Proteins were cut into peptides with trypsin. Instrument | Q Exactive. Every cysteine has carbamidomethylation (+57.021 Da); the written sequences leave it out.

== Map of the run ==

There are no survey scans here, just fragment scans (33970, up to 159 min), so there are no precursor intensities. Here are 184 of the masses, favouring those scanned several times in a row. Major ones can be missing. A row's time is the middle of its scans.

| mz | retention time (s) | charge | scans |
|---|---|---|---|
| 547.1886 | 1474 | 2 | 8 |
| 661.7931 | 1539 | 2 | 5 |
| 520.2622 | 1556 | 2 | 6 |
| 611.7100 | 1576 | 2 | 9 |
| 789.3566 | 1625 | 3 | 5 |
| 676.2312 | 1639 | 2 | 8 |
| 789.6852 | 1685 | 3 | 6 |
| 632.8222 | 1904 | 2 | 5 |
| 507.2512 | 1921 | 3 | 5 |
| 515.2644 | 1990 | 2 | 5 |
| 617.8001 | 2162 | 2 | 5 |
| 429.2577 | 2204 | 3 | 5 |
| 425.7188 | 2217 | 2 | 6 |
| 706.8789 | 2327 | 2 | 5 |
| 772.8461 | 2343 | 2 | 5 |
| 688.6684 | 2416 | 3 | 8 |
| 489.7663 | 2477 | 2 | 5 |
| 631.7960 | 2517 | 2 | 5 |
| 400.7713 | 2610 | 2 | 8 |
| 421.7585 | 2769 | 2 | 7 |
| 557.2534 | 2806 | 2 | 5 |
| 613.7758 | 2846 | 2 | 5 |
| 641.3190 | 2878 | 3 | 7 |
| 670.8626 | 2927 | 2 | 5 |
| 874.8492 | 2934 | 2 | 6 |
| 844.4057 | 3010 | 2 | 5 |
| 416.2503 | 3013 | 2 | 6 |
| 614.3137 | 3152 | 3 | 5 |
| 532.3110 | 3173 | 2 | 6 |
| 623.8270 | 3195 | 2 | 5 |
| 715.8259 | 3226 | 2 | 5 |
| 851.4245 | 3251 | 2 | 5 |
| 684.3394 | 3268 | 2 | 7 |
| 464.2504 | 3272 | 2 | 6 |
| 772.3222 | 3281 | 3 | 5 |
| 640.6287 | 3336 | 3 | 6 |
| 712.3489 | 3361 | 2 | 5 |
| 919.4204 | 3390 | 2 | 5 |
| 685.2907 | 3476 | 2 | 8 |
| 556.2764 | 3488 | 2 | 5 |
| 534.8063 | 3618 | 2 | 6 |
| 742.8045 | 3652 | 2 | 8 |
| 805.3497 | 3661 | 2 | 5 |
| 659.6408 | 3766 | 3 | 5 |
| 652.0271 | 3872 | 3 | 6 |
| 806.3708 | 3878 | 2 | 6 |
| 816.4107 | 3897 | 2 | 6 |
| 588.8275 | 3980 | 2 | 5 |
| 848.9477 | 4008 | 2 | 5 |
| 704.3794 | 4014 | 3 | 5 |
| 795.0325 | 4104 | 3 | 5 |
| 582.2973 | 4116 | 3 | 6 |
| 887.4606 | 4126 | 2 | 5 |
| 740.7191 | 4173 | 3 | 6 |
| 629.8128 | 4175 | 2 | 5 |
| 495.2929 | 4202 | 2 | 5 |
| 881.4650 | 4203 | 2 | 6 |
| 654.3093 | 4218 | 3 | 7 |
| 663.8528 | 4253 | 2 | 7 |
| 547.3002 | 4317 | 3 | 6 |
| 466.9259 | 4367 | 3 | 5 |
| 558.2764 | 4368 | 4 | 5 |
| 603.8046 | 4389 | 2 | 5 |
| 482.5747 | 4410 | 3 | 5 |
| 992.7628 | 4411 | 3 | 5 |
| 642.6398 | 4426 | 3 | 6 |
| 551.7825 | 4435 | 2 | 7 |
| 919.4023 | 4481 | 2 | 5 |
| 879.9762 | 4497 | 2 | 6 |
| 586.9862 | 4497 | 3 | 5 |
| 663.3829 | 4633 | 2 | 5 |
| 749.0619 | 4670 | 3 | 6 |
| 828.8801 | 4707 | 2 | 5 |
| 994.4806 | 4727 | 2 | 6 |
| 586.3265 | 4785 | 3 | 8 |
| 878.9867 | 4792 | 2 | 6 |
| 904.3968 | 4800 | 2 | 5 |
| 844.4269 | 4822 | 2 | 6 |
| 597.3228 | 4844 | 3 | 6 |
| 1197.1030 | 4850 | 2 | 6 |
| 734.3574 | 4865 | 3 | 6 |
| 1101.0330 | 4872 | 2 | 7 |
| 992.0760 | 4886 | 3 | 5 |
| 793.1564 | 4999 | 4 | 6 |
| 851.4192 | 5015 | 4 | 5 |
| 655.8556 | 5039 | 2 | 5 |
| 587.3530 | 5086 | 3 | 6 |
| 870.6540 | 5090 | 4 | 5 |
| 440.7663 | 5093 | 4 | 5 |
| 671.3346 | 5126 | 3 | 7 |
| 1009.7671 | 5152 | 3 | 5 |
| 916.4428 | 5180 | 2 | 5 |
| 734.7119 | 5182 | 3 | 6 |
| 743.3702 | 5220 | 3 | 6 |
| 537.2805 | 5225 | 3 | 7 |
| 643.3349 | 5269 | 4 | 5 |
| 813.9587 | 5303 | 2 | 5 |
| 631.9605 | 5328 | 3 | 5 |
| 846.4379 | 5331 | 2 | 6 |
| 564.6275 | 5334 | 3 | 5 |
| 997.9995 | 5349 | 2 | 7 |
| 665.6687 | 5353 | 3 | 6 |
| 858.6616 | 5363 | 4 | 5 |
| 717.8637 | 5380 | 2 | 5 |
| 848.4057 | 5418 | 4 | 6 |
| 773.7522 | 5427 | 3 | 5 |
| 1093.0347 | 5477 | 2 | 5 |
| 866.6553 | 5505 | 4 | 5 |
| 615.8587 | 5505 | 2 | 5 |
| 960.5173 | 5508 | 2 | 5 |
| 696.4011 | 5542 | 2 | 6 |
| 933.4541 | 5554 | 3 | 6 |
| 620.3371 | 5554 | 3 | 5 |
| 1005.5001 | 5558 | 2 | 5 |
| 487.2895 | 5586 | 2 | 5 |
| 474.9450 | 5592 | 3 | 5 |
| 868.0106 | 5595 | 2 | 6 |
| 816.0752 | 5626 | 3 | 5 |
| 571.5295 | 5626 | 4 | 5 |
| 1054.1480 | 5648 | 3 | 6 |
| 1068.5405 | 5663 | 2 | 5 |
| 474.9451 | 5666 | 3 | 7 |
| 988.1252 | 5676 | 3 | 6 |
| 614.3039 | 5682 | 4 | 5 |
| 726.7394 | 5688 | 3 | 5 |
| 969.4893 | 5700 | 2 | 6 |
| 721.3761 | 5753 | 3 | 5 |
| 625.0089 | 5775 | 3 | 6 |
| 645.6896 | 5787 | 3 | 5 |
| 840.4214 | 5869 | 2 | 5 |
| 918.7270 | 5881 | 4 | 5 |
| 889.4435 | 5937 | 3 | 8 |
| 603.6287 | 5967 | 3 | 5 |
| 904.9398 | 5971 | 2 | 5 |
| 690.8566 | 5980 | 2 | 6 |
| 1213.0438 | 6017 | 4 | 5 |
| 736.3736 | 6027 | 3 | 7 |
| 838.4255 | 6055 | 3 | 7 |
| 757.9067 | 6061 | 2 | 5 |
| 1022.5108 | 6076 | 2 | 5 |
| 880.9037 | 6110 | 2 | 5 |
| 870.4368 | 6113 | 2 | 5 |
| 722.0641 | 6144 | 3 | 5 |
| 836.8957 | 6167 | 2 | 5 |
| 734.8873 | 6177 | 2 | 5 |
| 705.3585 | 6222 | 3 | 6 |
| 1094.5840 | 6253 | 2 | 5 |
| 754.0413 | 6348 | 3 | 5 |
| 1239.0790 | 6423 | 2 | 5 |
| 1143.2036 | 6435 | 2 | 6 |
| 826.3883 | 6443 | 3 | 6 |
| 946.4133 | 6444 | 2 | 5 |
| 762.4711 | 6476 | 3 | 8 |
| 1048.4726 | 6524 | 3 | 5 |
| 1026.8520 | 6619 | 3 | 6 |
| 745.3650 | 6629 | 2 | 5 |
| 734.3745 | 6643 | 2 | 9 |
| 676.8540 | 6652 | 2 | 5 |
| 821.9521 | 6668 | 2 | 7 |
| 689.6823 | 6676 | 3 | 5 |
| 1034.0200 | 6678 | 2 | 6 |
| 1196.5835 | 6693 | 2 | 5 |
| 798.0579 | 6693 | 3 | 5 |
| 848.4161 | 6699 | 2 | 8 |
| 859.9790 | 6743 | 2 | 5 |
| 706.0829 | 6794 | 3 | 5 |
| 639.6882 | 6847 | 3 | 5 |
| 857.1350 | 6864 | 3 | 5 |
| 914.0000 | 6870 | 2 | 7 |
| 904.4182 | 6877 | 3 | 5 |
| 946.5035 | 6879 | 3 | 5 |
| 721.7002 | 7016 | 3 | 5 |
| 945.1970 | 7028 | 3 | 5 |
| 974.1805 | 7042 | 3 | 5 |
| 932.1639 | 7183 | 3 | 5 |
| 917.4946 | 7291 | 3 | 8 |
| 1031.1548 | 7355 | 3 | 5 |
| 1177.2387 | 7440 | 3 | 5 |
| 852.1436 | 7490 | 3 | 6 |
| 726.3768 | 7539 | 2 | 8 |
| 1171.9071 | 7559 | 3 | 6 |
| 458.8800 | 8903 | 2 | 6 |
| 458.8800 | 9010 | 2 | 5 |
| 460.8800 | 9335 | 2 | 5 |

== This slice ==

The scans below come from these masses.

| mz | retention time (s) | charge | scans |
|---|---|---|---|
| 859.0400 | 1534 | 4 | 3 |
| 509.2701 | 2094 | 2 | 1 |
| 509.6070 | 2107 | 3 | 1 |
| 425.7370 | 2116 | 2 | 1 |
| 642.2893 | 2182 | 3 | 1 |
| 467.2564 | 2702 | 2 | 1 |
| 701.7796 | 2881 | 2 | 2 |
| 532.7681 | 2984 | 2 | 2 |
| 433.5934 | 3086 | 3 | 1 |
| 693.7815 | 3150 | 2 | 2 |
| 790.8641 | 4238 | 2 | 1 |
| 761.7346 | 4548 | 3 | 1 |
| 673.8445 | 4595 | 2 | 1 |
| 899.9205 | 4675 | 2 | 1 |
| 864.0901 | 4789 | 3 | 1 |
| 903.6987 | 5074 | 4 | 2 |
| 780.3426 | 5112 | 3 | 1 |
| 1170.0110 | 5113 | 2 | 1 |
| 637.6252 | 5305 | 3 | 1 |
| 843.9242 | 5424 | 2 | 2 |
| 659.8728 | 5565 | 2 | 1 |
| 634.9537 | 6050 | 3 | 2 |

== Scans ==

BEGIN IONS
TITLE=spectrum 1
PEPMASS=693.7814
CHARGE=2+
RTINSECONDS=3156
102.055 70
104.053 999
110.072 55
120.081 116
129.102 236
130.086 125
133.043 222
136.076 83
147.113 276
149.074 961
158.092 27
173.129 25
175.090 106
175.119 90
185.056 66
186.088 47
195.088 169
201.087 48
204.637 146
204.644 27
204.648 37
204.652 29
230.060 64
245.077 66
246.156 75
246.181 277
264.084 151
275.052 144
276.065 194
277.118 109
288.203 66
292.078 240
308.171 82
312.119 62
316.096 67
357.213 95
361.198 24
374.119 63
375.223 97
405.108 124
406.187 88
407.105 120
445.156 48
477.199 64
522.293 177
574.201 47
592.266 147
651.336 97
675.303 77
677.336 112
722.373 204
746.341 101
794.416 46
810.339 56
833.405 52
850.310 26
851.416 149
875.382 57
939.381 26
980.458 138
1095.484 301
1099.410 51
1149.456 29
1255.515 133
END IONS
Proposed sequence: MCDEEAEFEVK (0.99)
Ions assigned: {"147.11": "y1", "246.18": "y2", "375.22": "y3", "522.29": "y4", "651.34": "y5", "722.37": "y6", "851.42": "y7", "980.46": "y8", "1095.48": "y9", "1255.52": "y10", "292.08": "b2", "407.11": "b3", "129.10": "y1-H2O", "130.09": "y1-NH3", "357.21": "y3-H2O", "833.41": "y7-H2O", "264.08": "a2", "201.09": "internal EA", "245.08": "internal DE", "276.07": "internal CD", "277.12": "internal EF", "374.12": "internal DEE", "405.11": "internal CDE", "445.16": "internal DEEA", "477.20": "internal EAEF", "102.06": "imm E", "104.05": "imm M", "120.08": "imm F", "133.04": "imm C(cam)"}

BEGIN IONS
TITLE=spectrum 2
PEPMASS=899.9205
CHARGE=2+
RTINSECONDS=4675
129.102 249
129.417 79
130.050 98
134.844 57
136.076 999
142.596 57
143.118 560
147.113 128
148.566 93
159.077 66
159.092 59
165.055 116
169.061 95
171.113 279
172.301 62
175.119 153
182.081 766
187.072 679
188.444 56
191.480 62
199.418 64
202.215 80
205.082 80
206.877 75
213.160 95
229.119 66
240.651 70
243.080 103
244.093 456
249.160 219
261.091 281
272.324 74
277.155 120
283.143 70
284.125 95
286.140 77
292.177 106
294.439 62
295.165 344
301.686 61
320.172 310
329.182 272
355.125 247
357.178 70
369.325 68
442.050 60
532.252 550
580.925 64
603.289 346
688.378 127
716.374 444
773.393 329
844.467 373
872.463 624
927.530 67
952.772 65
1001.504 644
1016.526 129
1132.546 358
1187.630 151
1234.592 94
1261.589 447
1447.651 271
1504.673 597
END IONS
Proposed sequence: RYPDAIGVEMEGEGLY (0.99)
Ions assigned: {"182.08": "y1", "295.17": "y2", "320.17": "b2", "532.25": "b4", "603.29": "b5", "716.37": "b6", "773.39": "b7", "872.46": "b8", "1001.50": "b9", "1132.55": "b10", "1261.59": "b11", "1447.65": "b13", "1504.67": "b14", "277.16": "y2-H2O", "292.18": "a2", "688.38": "a6", "844.47": "a8", "143.12": "internal IG-CO", "159.08": "internal DA-CO", "171.11": "internal IG", "187.07": "internal DA", "229.12": "internal VE", "243.08": "internal EM-H2O", "244.09": "internal GEG", "261.09": "internal EM", "284.13": "internal PDA", "286.14": "internal GVE", "357.18": "internal DAIG", "136.08": "imm Y"}

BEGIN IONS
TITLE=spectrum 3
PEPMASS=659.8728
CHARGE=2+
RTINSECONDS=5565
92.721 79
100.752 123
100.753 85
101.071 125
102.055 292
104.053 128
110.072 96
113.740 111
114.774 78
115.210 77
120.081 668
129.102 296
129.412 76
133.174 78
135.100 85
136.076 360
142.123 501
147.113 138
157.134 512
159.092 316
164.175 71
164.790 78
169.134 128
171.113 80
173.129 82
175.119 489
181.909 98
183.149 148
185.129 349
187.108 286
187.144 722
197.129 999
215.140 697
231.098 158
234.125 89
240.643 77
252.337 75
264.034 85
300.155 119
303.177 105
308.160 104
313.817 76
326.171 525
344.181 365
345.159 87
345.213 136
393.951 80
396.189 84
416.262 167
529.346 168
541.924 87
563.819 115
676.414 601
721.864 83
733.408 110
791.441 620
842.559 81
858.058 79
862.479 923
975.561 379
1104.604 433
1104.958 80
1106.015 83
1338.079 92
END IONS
Proposed sequence: LTELADFLLQR (0.99)
Ions assigned: {"175.12": "y1", "303.18": "y2", "416.26": "y3", "529.35": "y4", "676.41": "y5", "791.44": "y6", "862.48": "y7", "975.56": "y8", "1104.60": "y9", "215.14": "b2", "344.18": "b3", "197.13": "b2-H2O", "326.17": "b3-H2O", "187.14": "a2", "157.13": "internal LA-CO", "185.13": "internal LA", "231.10": "internal TE", "300.16": "internal LAD", "101.07": "imm Q", "102.06": "imm E", "120.08": "imm F"}

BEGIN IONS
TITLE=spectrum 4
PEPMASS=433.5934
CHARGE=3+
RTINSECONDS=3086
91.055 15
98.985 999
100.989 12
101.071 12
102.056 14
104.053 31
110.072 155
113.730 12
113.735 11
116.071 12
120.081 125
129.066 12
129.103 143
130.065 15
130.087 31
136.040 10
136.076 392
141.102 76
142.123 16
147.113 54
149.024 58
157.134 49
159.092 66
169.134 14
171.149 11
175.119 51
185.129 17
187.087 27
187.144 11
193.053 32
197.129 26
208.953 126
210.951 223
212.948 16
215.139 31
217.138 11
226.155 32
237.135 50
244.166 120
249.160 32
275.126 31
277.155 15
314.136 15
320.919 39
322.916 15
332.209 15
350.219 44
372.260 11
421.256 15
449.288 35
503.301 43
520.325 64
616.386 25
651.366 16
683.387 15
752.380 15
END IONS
Proposed sequence: HVLVAYIMKPK (0.99)
Ions assigned: {"147.11": "y1", "244.17": "y2", "372.26": "y3", "503.30": "y4", "616.39": "y5", "237.14": "b2", "350.22": "b3", "449.29": "b4", "520.33": "b5", "683.39": "b6", "129.10": "y1-H2O", "130.09": "y1-NH3", "226.16": "y2-H2O", "332.21": "b3-H2O", "104.05": "imm M", "110.07": "imm H", "136.08": "imm Y"}

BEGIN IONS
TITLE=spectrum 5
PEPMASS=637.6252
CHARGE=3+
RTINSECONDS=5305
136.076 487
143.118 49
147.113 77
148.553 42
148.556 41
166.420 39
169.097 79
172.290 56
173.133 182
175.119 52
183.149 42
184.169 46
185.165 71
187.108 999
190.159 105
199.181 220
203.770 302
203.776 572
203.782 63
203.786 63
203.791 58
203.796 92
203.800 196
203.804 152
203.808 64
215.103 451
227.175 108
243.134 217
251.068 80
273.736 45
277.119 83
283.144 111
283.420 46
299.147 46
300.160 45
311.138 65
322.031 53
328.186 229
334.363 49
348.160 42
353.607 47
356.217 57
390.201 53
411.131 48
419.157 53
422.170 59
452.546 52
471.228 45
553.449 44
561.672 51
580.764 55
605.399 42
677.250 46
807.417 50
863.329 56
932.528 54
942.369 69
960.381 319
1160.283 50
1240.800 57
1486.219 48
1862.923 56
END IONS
Proposed sequence: none found

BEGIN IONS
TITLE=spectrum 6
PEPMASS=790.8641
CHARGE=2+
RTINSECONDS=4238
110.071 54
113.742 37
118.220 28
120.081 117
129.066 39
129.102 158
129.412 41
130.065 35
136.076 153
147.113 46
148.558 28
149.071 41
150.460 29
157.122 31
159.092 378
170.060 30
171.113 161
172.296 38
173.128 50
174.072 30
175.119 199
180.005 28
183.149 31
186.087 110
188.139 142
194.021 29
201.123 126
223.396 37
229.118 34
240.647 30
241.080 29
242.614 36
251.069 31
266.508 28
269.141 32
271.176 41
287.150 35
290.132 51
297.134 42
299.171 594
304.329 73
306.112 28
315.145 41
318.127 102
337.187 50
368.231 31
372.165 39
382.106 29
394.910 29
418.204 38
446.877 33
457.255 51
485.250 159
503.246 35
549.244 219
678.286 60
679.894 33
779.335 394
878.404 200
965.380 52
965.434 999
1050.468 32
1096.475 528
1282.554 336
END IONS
Proposed sequence: LGQWMSVTEMNER (0.99)
Ions assigned: {"175.12": "y1", "418.20": "y3", "549.24": "y4", "678.29": "y5", "779.34": "y6", "878.40": "y7", "965.43": "y8", "1096.48": "y9", "1282.55": "y10", "171.11": "b2", "299.17": "b3", "485.25": "b4", "271.18": "a3", "457.26": "a4", "173.13": "internal VT-CO", "186.09": "internal GQ", "201.12": "internal VT", "287.15": "internal QW-CO", "290.13": "internal WM-CO", "315.15": "internal QW", "318.13": "internal WM", "372.17": "internal GQW", "159.09": "imm W"}

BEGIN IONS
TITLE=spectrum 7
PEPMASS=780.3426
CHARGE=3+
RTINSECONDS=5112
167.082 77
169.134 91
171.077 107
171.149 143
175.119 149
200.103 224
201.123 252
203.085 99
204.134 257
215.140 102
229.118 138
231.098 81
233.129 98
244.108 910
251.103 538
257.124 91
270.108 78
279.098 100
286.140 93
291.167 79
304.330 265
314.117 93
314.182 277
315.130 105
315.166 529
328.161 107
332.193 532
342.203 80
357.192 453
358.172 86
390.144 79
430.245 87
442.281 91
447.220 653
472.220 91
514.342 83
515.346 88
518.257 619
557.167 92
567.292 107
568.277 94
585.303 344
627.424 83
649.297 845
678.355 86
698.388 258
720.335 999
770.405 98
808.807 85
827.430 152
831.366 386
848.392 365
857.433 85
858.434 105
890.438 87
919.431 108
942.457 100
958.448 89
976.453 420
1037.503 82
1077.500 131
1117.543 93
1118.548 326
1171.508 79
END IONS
Proposed sequence: WGILDIEDCCTGAQAMADQGK (0.99)
Ions assigned: {"204.13": "y2", "332.19": "y3", "447.22": "y4", "518.26": "y5", "649.30": "y6", "720.34": "y7", "848.39": "y8", "919.43": "y9", "976.45": "y10", "1077.50": "y11", "244.11": "b2", "357.19": "b3", "585.30": "b5", "698.39": "b6", "827.43": "b7", "942.46": "b8", "314.18": "y3-H2O", "315.17": "y3-NH3", "831.37": "y8-NH3", "958.45": "y10-H2O", "567.29": "b5-H2O", "200.10": "internal AQ", "201.12": "internal LD-CO", "203.09": "internal AM", "229.12": "internal LD", "257.12": "internal GAQ", "315.13": "internal ADQ", "328.16": "internal GAQA", "342.20": "internal ILD", "358.17": "internal TGAQ", "390.14": "internal CTGA"}

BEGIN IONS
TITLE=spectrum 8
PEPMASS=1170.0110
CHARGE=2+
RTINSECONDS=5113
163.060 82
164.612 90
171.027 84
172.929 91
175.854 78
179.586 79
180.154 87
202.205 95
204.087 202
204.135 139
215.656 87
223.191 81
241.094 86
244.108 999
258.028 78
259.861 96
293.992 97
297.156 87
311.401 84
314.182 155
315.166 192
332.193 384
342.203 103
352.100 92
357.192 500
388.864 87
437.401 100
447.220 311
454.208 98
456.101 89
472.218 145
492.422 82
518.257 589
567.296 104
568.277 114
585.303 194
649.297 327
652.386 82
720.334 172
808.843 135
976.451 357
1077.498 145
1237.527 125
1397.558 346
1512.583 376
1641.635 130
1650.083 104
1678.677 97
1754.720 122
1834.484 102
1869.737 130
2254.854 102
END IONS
Same neutral mass as scan 7, in a different charge state and at about the same time. The peaks in common include scan 7's y2, y3, y4, y5, y6, y7, y10 and y11.
Proposed sequence: WGILDIEDCCTGAQAMADQGK (0.99)
Ions assigned: {"204.14": "y2", "332.19": "y3", "447.22": "y4", "518.26": "y5", "649.30": "y6", "720.33": "y7", "976.45": "y10", "1077.50": "y11", "1237.53": "y12", "1397.56": "y13", "1512.58": "y14", "1641.64": "y15", "1754.72": "y16", "1869.74": "y17", "244.11": "b2", "357.19": "b3", "585.30": "b5", "314.18": "y3-H2O", "315.17": "y3-NH3", "567.30": "b5-H2O", "342.20": "internal ILD"}

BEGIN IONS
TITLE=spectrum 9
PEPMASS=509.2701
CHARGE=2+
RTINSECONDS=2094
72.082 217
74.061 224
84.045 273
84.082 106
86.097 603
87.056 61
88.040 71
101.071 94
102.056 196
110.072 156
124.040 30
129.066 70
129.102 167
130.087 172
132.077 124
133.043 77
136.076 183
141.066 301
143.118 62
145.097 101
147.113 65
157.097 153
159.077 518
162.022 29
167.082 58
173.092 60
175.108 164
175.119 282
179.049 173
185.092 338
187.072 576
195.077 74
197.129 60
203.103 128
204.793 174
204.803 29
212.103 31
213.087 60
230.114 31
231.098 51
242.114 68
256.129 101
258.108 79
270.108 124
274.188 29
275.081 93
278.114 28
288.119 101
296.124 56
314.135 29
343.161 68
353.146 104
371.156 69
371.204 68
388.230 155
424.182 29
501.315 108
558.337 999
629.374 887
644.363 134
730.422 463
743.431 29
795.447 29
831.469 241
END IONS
Proposed sequence: GETTAGINVR (0.99)
Ions assigned: {"175.12": "y1", "274.19": "y2", "388.23": "y3", "501.32": "y4", "558.34": "y5", "629.37": "y6", "730.42": "y7", "831.47": "y8", "187.07": "b2", "288.12": "b3", "371.20": "y3-NH3", "270.11": "b3-H2O", "371.16": "b4-H2O", "159.08": "a2", "101.07": "internal AG-CO", "129.07": "internal AG", "145.10": "internal TA-CO", "173.09": "internal TA", "175.11": "internal TT-CO", "185.09": "internal TT-H2O", "203.10": "internal TT", "212.10": "internal TAG-H2O", "213.09": "internal ET-H2O", "230.11": "internal TAG", "231.10": "internal ET", "72.08": "imm V", "74.06": "imm T", "84.05": "imm E-H2O", "86.10": "imm L/I", "87.06": "imm N", "102.06": "imm E"}

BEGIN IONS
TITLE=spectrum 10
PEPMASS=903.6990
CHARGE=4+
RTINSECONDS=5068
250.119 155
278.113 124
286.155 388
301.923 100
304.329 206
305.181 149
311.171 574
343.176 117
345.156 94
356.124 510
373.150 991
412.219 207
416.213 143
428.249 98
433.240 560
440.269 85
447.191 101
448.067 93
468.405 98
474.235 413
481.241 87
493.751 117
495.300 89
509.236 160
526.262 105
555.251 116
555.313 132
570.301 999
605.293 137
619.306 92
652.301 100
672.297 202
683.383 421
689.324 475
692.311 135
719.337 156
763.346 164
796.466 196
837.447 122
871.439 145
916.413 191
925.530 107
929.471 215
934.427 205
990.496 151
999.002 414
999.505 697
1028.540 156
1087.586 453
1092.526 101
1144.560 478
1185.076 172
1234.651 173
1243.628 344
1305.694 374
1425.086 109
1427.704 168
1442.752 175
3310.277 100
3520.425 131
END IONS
Proposed sequence: SGAPVNYSTGPIVWGEPGTNGQHAFYQLIHQGTK (0.99)
Ions assigned: {"305.18": "y3", "433.24": "y4", "570.30": "y5", "683.38": "y6", "796.47": "y7", "1087.59": "y9", "1234.65": "y10", "1305.69": "y11", "1442.75": "y12", "871.44": "y15^2", "999.00": "y18^2", "1185.08": "y21^2", "412.22": "b5", "526.26": "b6", "689.32": "b7", "934.43": "b10", "1144.56": "b12", "1243.63": "b13", "416.21": "y4-NH3", "990.50": "y18-NH3^2", "509.24": "b6-NH3", "672.30": "b7-NH3", "916.41": "b10-H2O", "250.12": "internal NY-CO", "278.11": "internal NY", "286.16": "internal VW", "311.17": "internal PVN", "343.18": "internal VWG", "373.15": "internal WGE", "474.24": "internal PVNY", "555.25": "internal PGTNGQ", "999.51": "y18^2+i"}

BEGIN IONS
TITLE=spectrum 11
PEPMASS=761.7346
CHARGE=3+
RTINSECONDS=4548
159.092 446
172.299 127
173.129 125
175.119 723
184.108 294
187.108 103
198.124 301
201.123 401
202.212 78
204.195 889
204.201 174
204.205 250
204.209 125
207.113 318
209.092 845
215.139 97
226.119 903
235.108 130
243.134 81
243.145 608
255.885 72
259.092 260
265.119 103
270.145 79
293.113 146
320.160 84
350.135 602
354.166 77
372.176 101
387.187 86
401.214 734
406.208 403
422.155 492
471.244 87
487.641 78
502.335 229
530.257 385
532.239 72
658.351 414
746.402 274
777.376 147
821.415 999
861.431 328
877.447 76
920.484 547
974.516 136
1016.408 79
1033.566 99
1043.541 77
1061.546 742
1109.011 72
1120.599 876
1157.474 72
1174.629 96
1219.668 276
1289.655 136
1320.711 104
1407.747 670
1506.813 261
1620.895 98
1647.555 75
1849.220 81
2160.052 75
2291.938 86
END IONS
Proposed sequence: NKYEEIVSTVSLVYKEPER (0.99)
Ions assigned: {"175.12": "y1", "401.21": "y3", "530.26": "y4", "658.35": "y5", "821.42": "y6", "920.48": "y7", "1033.57": "y8", "1120.60": "y9", "1219.67": "y10", "1320.71": "y11", "1407.75": "y12", "1506.81": "y13", "243.15": "b2", "406.21": "b3", "777.38": "b6", "226.12": "b2-NH3", "173.13": "internal TV-CO", "187.11": "internal VS", "201.12": "internal TV", "215.14": "internal EI-CO", "243.13": "internal EI", "259.09": "internal EE", "265.12": "internal YE-CO", "293.11": "internal YE", "354.17": "internal EEI-H2O", "372.18": "internal EEI", "422.16": "internal YEE", "471.24": "internal EEIV"}

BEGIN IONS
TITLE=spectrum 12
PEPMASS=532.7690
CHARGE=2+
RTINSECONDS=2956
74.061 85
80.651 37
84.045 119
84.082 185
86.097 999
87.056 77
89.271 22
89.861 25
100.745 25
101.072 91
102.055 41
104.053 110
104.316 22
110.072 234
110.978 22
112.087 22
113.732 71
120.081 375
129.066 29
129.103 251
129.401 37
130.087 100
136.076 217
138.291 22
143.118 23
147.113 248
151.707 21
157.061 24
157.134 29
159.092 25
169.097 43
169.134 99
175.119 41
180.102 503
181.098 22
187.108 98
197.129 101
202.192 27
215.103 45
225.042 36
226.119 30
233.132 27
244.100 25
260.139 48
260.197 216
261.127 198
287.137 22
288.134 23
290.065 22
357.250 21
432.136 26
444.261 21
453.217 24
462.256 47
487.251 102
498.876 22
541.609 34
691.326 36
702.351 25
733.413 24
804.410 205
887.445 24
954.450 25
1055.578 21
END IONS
Proposed sequence: LM[Oxidation]LNDSDLK (0.99)
Ions assigned: {"147.11": "y1", "260.20": "y2", "462.26": "y4", "691.33": "y6", "804.41": "y7", "261.13": "b2", "129.10": "y1-H2O", "130.09": "y1-NH3", "887.45": "y8-CH4SO", "197.13": "b2-CH4SO", "233.13": "a2", "432.14": "internal NDSD", "84.08": "imm K-NH3", "86.10": "imm L/I", "87.06": "imm N", "104.05": "imm M"}

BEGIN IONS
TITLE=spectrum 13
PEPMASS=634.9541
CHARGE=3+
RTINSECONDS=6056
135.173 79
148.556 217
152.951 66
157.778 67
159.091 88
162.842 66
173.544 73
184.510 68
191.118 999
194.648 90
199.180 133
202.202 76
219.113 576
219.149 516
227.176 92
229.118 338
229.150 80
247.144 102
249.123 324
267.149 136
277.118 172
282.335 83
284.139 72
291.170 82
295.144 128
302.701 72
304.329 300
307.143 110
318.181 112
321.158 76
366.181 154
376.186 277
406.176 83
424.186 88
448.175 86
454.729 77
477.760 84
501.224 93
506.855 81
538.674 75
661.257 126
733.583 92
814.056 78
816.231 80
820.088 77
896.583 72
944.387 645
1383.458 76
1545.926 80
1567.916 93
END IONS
Proposed sequence: FAFVEFFAPWCGHCK (0.90)
Ions assigned: {"307.14": "y2", "501.22": "y4", "661.26": "y5", "944.39": "y7", "219.11": "b2", "366.18": "b3", "191.12": "a2", "318.18": "internal AFV", "376.19": "internal FVE", "406.18": "internal EFF-H2O", "424.19": "internal EFF", "159.09": "imm W"}

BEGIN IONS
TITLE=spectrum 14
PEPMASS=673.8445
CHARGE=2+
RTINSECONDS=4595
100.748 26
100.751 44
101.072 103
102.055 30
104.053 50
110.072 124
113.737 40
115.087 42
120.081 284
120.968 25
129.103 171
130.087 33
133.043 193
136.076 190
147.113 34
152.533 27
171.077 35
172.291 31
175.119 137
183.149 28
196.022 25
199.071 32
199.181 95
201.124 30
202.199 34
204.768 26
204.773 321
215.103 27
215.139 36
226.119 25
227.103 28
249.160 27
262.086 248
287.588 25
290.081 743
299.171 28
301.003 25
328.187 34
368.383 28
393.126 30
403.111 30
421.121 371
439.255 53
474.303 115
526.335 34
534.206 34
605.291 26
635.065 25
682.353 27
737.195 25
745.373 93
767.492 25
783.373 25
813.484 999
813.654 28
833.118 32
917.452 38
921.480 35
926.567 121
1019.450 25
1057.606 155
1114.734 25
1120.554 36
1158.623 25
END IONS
Proposed sequence: CEMIPLEVVTR (0.99)
Ions assigned: {"175.12": "y1", "474.30": "y4", "813.48": "y7", "926.57": "y8", "1057.61": "y9", "290.08": "b2", "421.12": "b3", "534.21": "b4", "403.11": "b3-H2O", "133.04": "a1", "262.09": "a2", "393.13": "a3", "201.12": "internal VT", "328.19": "internal EVV", "439.26": "internal PLEV", "102.06": "imm E", "104.05": "imm M"}

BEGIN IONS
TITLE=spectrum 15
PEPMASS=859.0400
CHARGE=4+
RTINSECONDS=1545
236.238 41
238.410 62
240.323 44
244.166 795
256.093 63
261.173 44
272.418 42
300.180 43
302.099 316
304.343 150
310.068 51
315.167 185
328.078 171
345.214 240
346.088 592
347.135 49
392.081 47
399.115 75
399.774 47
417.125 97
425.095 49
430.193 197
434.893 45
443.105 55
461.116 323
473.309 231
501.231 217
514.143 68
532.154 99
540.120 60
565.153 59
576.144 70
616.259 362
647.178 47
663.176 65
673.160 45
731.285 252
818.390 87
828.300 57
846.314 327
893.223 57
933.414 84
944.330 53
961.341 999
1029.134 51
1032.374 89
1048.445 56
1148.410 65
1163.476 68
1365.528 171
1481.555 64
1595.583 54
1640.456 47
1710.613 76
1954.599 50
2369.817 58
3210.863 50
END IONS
Proposed sequence: KADDADDDDADDDDDDDDDSDDDDDDDKTPK picked at isotope +1 (0.99)
Ions assigned: {"244.17": "y2", "345.21": "y3", "473.31": "y4", "818.39": "y7", "933.41": "y8", "1048.45": "y9", "1163.48": "y10", "1365.53": "y12", "1595.58": "y14", "1710.61": "y15", "315.17": "b3", "430.19": "b4", "501.23": "b5", "616.26": "b6", "731.29": "b7", "846.31": "b8", "961.34": "b9", "1032.37": "b10", "828.30": "b8-H2O", "302.10": "internal ADD", "346.09": "internal DDD", "417.13": "internal DDAD", "461.12": "internal DDDD"}

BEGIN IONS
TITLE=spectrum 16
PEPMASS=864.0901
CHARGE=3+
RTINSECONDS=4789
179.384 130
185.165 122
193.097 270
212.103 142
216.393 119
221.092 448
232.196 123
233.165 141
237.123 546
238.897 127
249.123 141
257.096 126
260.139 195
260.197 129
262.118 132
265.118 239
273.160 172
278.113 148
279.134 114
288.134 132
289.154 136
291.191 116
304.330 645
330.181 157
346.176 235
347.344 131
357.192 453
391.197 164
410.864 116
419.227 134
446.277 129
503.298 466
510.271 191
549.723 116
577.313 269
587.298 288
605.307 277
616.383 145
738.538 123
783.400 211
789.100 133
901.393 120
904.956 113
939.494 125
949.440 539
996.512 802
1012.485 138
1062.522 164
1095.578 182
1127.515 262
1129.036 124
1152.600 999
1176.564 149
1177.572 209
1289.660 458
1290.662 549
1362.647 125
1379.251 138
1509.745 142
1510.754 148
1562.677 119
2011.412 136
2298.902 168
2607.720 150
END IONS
Proposed sequence: LGYGFGGMGGLAGYHGVGGVTGTSVYR (0.90)
Ions assigned: {"783.40": "y7", "939.49": "y9", "996.51": "y10", "1095.58": "y11", "1152.60": "y12", "1289.66": "y13", "1509.75": "y15", "1129.04": "y24^2", "391.20": "b4", "262.12": "internal GFG", "278.11": "internal GYG", "1290.66": "y13+i", "1510.75": "y15+i"}

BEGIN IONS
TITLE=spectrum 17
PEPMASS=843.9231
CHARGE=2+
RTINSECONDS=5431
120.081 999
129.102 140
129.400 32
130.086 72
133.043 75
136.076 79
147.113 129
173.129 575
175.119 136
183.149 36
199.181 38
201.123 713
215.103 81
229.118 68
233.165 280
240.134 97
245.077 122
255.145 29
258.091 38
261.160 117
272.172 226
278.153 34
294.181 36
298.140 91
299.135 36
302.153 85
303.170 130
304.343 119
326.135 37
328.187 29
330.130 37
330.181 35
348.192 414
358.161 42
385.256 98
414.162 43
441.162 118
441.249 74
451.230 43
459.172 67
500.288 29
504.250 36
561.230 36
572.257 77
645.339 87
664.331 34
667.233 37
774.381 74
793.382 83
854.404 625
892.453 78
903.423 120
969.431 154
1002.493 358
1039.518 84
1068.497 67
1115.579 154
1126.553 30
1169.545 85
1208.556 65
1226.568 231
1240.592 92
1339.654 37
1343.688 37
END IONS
Proposed sequence: EDVDLIVEEMEIPR (0.90)
Ions assigned: {"175.12": "y1", "272.17": "y2", "385.26": "y3", "645.34": "y5", "774.38": "y6", "903.42": "y7", "1002.49": "y8", "1115.58": "y9", "1343.69": "y11", "245.08": "b2", "459.17": "b4", "572.26": "b5", "255.15": "y2-NH3", "326.14": "b3-H2O", "441.16": "b4-H2O", "328.19": "internal VDL", "330.13": "internal DVD", "358.16": "internal VEE"}

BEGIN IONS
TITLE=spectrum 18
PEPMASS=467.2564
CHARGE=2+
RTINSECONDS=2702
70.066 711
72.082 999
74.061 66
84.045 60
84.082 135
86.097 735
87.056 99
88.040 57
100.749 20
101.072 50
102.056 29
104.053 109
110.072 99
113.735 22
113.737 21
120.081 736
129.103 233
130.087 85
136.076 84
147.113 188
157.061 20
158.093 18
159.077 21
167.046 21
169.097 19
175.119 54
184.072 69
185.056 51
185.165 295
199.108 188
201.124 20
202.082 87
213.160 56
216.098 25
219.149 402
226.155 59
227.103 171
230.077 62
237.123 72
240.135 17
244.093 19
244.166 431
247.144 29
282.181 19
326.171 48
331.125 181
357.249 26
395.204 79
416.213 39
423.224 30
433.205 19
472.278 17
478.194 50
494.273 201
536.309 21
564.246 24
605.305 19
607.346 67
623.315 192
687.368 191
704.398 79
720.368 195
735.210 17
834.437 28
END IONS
Proposed sequence: VFSQDIPK (0.98)
Ions assigned: {"147.11": "y1", "244.17": "y2", "357.25": "y3", "472.28": "y4", "687.37": "y6", "834.44": "y7", "247.14": "b2", "129.10": "y1-H2O", "130.09": "y1-NH3", "226.16": "y2-H2O", "219.15": "a2", "216.10": "internal SQ", "244.09": "internal QD", "326.17": "internal DIP", "331.13": "internal SQD", "478.19": "internal FSQD", "70.07": "imm P", "72.08": "imm V", "84.05": "imm Q-NH3", "84.08": "imm K-NH3", "86.10": "imm L/I", "88.04": "imm D", "101.07": "imm Q", "120.08": "imm F"}

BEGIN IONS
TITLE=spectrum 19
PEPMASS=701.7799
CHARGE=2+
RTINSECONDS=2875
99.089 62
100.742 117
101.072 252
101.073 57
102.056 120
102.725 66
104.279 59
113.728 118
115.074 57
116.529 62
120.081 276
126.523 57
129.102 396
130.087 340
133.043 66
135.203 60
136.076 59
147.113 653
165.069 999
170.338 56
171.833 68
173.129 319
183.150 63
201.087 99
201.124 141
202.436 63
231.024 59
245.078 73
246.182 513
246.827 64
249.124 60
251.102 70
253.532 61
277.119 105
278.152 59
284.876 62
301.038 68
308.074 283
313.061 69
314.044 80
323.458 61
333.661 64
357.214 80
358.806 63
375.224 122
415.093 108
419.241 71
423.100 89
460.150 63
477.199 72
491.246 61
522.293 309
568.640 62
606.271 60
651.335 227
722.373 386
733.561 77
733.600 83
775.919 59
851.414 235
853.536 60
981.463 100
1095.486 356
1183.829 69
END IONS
Relative to scan 1, this peptide measures about 16.00 Da heavier. The peaks in common include scan 1's y1, y2, y3, y4, y5, y6, y7 and y9. Moved by the same mass: that scan's b2 to 308.07, b3 to 423.10.
Proposed sequence: M[Oxidation]CDEEAEFEVK (0.99)
Ions assigned: {"147.11": "y1", "246.18": "y2", "375.22": "y3", "522.29": "y4", "651.34": "y5", "722.37": "y6", "851.41": "y7", "1095.49": "y9", "308.07": "b2", "423.10": "b3", "129.10": "y1-H2O", "130.09": "y1-NH3", "357.21": "y3-H2O", "201.09": "internal EA", "245.08": "internal DE", "249.12": "internal EF-CO", "277.12": "internal EF", "477.20": "internal EAEF", "102.06": "imm E", "120.08": "imm F", "133.04": "imm C(cam)"}

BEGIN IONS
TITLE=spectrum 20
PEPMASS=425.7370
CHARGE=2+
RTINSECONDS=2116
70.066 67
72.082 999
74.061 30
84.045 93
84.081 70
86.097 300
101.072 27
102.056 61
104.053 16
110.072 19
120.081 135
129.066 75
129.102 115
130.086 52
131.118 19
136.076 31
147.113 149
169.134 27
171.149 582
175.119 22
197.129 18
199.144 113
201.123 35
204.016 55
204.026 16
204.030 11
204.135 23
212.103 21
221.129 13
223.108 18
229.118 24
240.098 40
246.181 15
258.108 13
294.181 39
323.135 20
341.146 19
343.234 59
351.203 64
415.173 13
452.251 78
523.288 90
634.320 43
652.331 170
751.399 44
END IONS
Proposed sequence: VVEATGFK (0.99)
Ions assigned: {"147.11": "y1", "294.18": "y2", "351.20": "y3", "452.25": "y4", "523.29": "y5", "652.33": "y6", "751.40": "y7", "199.14": "b2", "129.10": "y1-H2O", "130.09": "y1-NH3", "634.32": "y6-H2O", "171.15": "a2", "201.12": "internal VE-CO", "229.12": "internal VE", "72.08": "imm V", "74.06": "imm T", "84.05": "imm E-H2O", "84.08": "imm K-NH3", "102.06": "imm E", "120.08": "imm F"}

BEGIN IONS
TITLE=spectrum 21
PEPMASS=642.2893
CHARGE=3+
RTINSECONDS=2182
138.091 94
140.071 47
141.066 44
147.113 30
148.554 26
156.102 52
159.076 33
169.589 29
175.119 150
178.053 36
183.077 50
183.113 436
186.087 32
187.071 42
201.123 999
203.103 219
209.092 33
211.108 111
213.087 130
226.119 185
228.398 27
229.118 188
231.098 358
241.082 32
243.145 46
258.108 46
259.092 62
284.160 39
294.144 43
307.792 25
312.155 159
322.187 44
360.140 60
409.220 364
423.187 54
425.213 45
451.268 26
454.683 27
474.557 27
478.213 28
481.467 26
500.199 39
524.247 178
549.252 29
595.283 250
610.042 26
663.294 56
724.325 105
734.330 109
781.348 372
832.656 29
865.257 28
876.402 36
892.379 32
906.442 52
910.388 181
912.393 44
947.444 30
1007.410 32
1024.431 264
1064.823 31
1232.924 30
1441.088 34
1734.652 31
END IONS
Proposed sequence: EVTEEANKNEGEADSFR (0.99)
Ions assigned: {"175.12": "y1", "322.19": "y2", "409.22": "y3", "524.25": "y4", "595.28": "y5", "724.33": "y6", "781.35": "y7", "910.39": "y8", "1024.43": "y9", "229.12": "b2", "892.38": "y8-H2O", "1007.41": "y9-NH3", "211.11": "b2-H2O", "312.16": "b3-H2O", "201.12": "a2", "159.08": "internal EG-CO", "186.09": "internal AN", "187.07": "internal EG", "203.10": "internal TE-CO", "213.09": "internal TE-H2O", "231.10": "internal TE", "241.08": "internal EE-H2O", "243.15": "internal NK", "258.11": "internal GEA", "259.09": "internal EE", "360.14": "internal TEE"}

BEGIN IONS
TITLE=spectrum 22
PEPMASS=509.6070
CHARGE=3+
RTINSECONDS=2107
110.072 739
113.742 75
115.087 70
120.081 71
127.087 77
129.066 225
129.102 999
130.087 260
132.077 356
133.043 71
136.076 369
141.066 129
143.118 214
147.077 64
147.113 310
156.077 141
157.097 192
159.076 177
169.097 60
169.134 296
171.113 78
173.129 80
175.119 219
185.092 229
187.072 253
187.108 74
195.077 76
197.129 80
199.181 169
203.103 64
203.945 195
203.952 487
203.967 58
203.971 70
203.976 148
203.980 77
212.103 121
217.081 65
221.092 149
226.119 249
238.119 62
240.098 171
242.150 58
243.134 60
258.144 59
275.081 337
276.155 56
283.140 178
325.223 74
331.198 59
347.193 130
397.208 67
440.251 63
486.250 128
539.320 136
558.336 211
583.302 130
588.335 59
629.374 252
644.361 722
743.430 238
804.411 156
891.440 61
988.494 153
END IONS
Proposed sequence: VDKPVPSSEQLAEK (0.90)
Ions assigned: {"147.11": "y1", "276.16": "y2", "347.19": "y3", "588.34": "y5", "804.41": "y7", "891.44": "y8", "988.49": "y9", "440.25": "b4", "539.32": "b5", "129.10": "y1-H2O", "130.09": "y1-NH3", "258.14": "y2-H2O", "397.21": "b8-NH3^2", "187.11": "a2"}

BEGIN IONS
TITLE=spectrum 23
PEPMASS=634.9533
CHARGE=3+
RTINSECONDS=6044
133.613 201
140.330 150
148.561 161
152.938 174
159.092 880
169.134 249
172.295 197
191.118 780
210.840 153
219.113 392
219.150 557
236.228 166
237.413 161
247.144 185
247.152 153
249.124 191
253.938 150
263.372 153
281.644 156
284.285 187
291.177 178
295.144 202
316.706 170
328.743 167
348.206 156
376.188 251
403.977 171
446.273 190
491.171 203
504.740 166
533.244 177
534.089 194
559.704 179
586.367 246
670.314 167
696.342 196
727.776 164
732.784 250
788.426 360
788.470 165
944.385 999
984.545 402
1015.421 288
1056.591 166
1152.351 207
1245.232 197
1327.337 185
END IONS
Proposed sequence: FAFVEFFAPWCGHCK (0.60)
Ions assigned: {"944.39": "y7", "1015.42": "y8", "219.11": "b2", "191.12": "a2", "376.19": "internal FVE", "159.09": "imm W"}

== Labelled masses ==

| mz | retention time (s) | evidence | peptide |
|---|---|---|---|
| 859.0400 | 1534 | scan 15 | KADDADDDDADDDDDDDDDSDDDDDDDKTPK picked at isotope +1 |
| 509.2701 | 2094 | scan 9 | GETTAGINVR |
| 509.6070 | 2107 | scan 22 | VDKPVPSSEQLAEK |
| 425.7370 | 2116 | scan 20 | VVEATGFK |
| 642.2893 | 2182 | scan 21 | EVTEEANKNEGEADSFR |
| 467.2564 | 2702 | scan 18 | VFSQDIPK |
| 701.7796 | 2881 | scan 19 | M[Oxidation]CDEEAEFEVK |
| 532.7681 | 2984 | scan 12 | LM[Oxidation]LNDSDLK |
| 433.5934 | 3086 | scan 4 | HVLVAYIMKPK |
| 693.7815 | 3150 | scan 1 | MCDEEAEFEVK |
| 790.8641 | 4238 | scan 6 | LGQWMSVTEMNER |
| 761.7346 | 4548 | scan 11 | NKYEEIVSTVSLVYKEPER |
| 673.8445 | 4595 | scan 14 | CEMIPLEVVTR |
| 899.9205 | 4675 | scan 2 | RYPDAIGVEMEGEGLY |
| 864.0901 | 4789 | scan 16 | LGYGFGGMGGLAGYHGVGGVTGTSVYR |
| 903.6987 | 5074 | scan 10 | SGAPVNYSTGPIVWGEPGTNGQHAFYQLIHQGTK |
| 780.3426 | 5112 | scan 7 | WGILDIEDCCTGAQAMADQGK |
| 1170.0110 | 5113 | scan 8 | WGILDIEDCCTGAQAMADQGK |
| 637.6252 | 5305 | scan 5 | unknown |
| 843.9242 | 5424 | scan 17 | EDVDLIVEEMEIPR |
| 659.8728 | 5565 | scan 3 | LTELADFLLQR |
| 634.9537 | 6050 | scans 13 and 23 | FAFVEFFAPWCGHCK |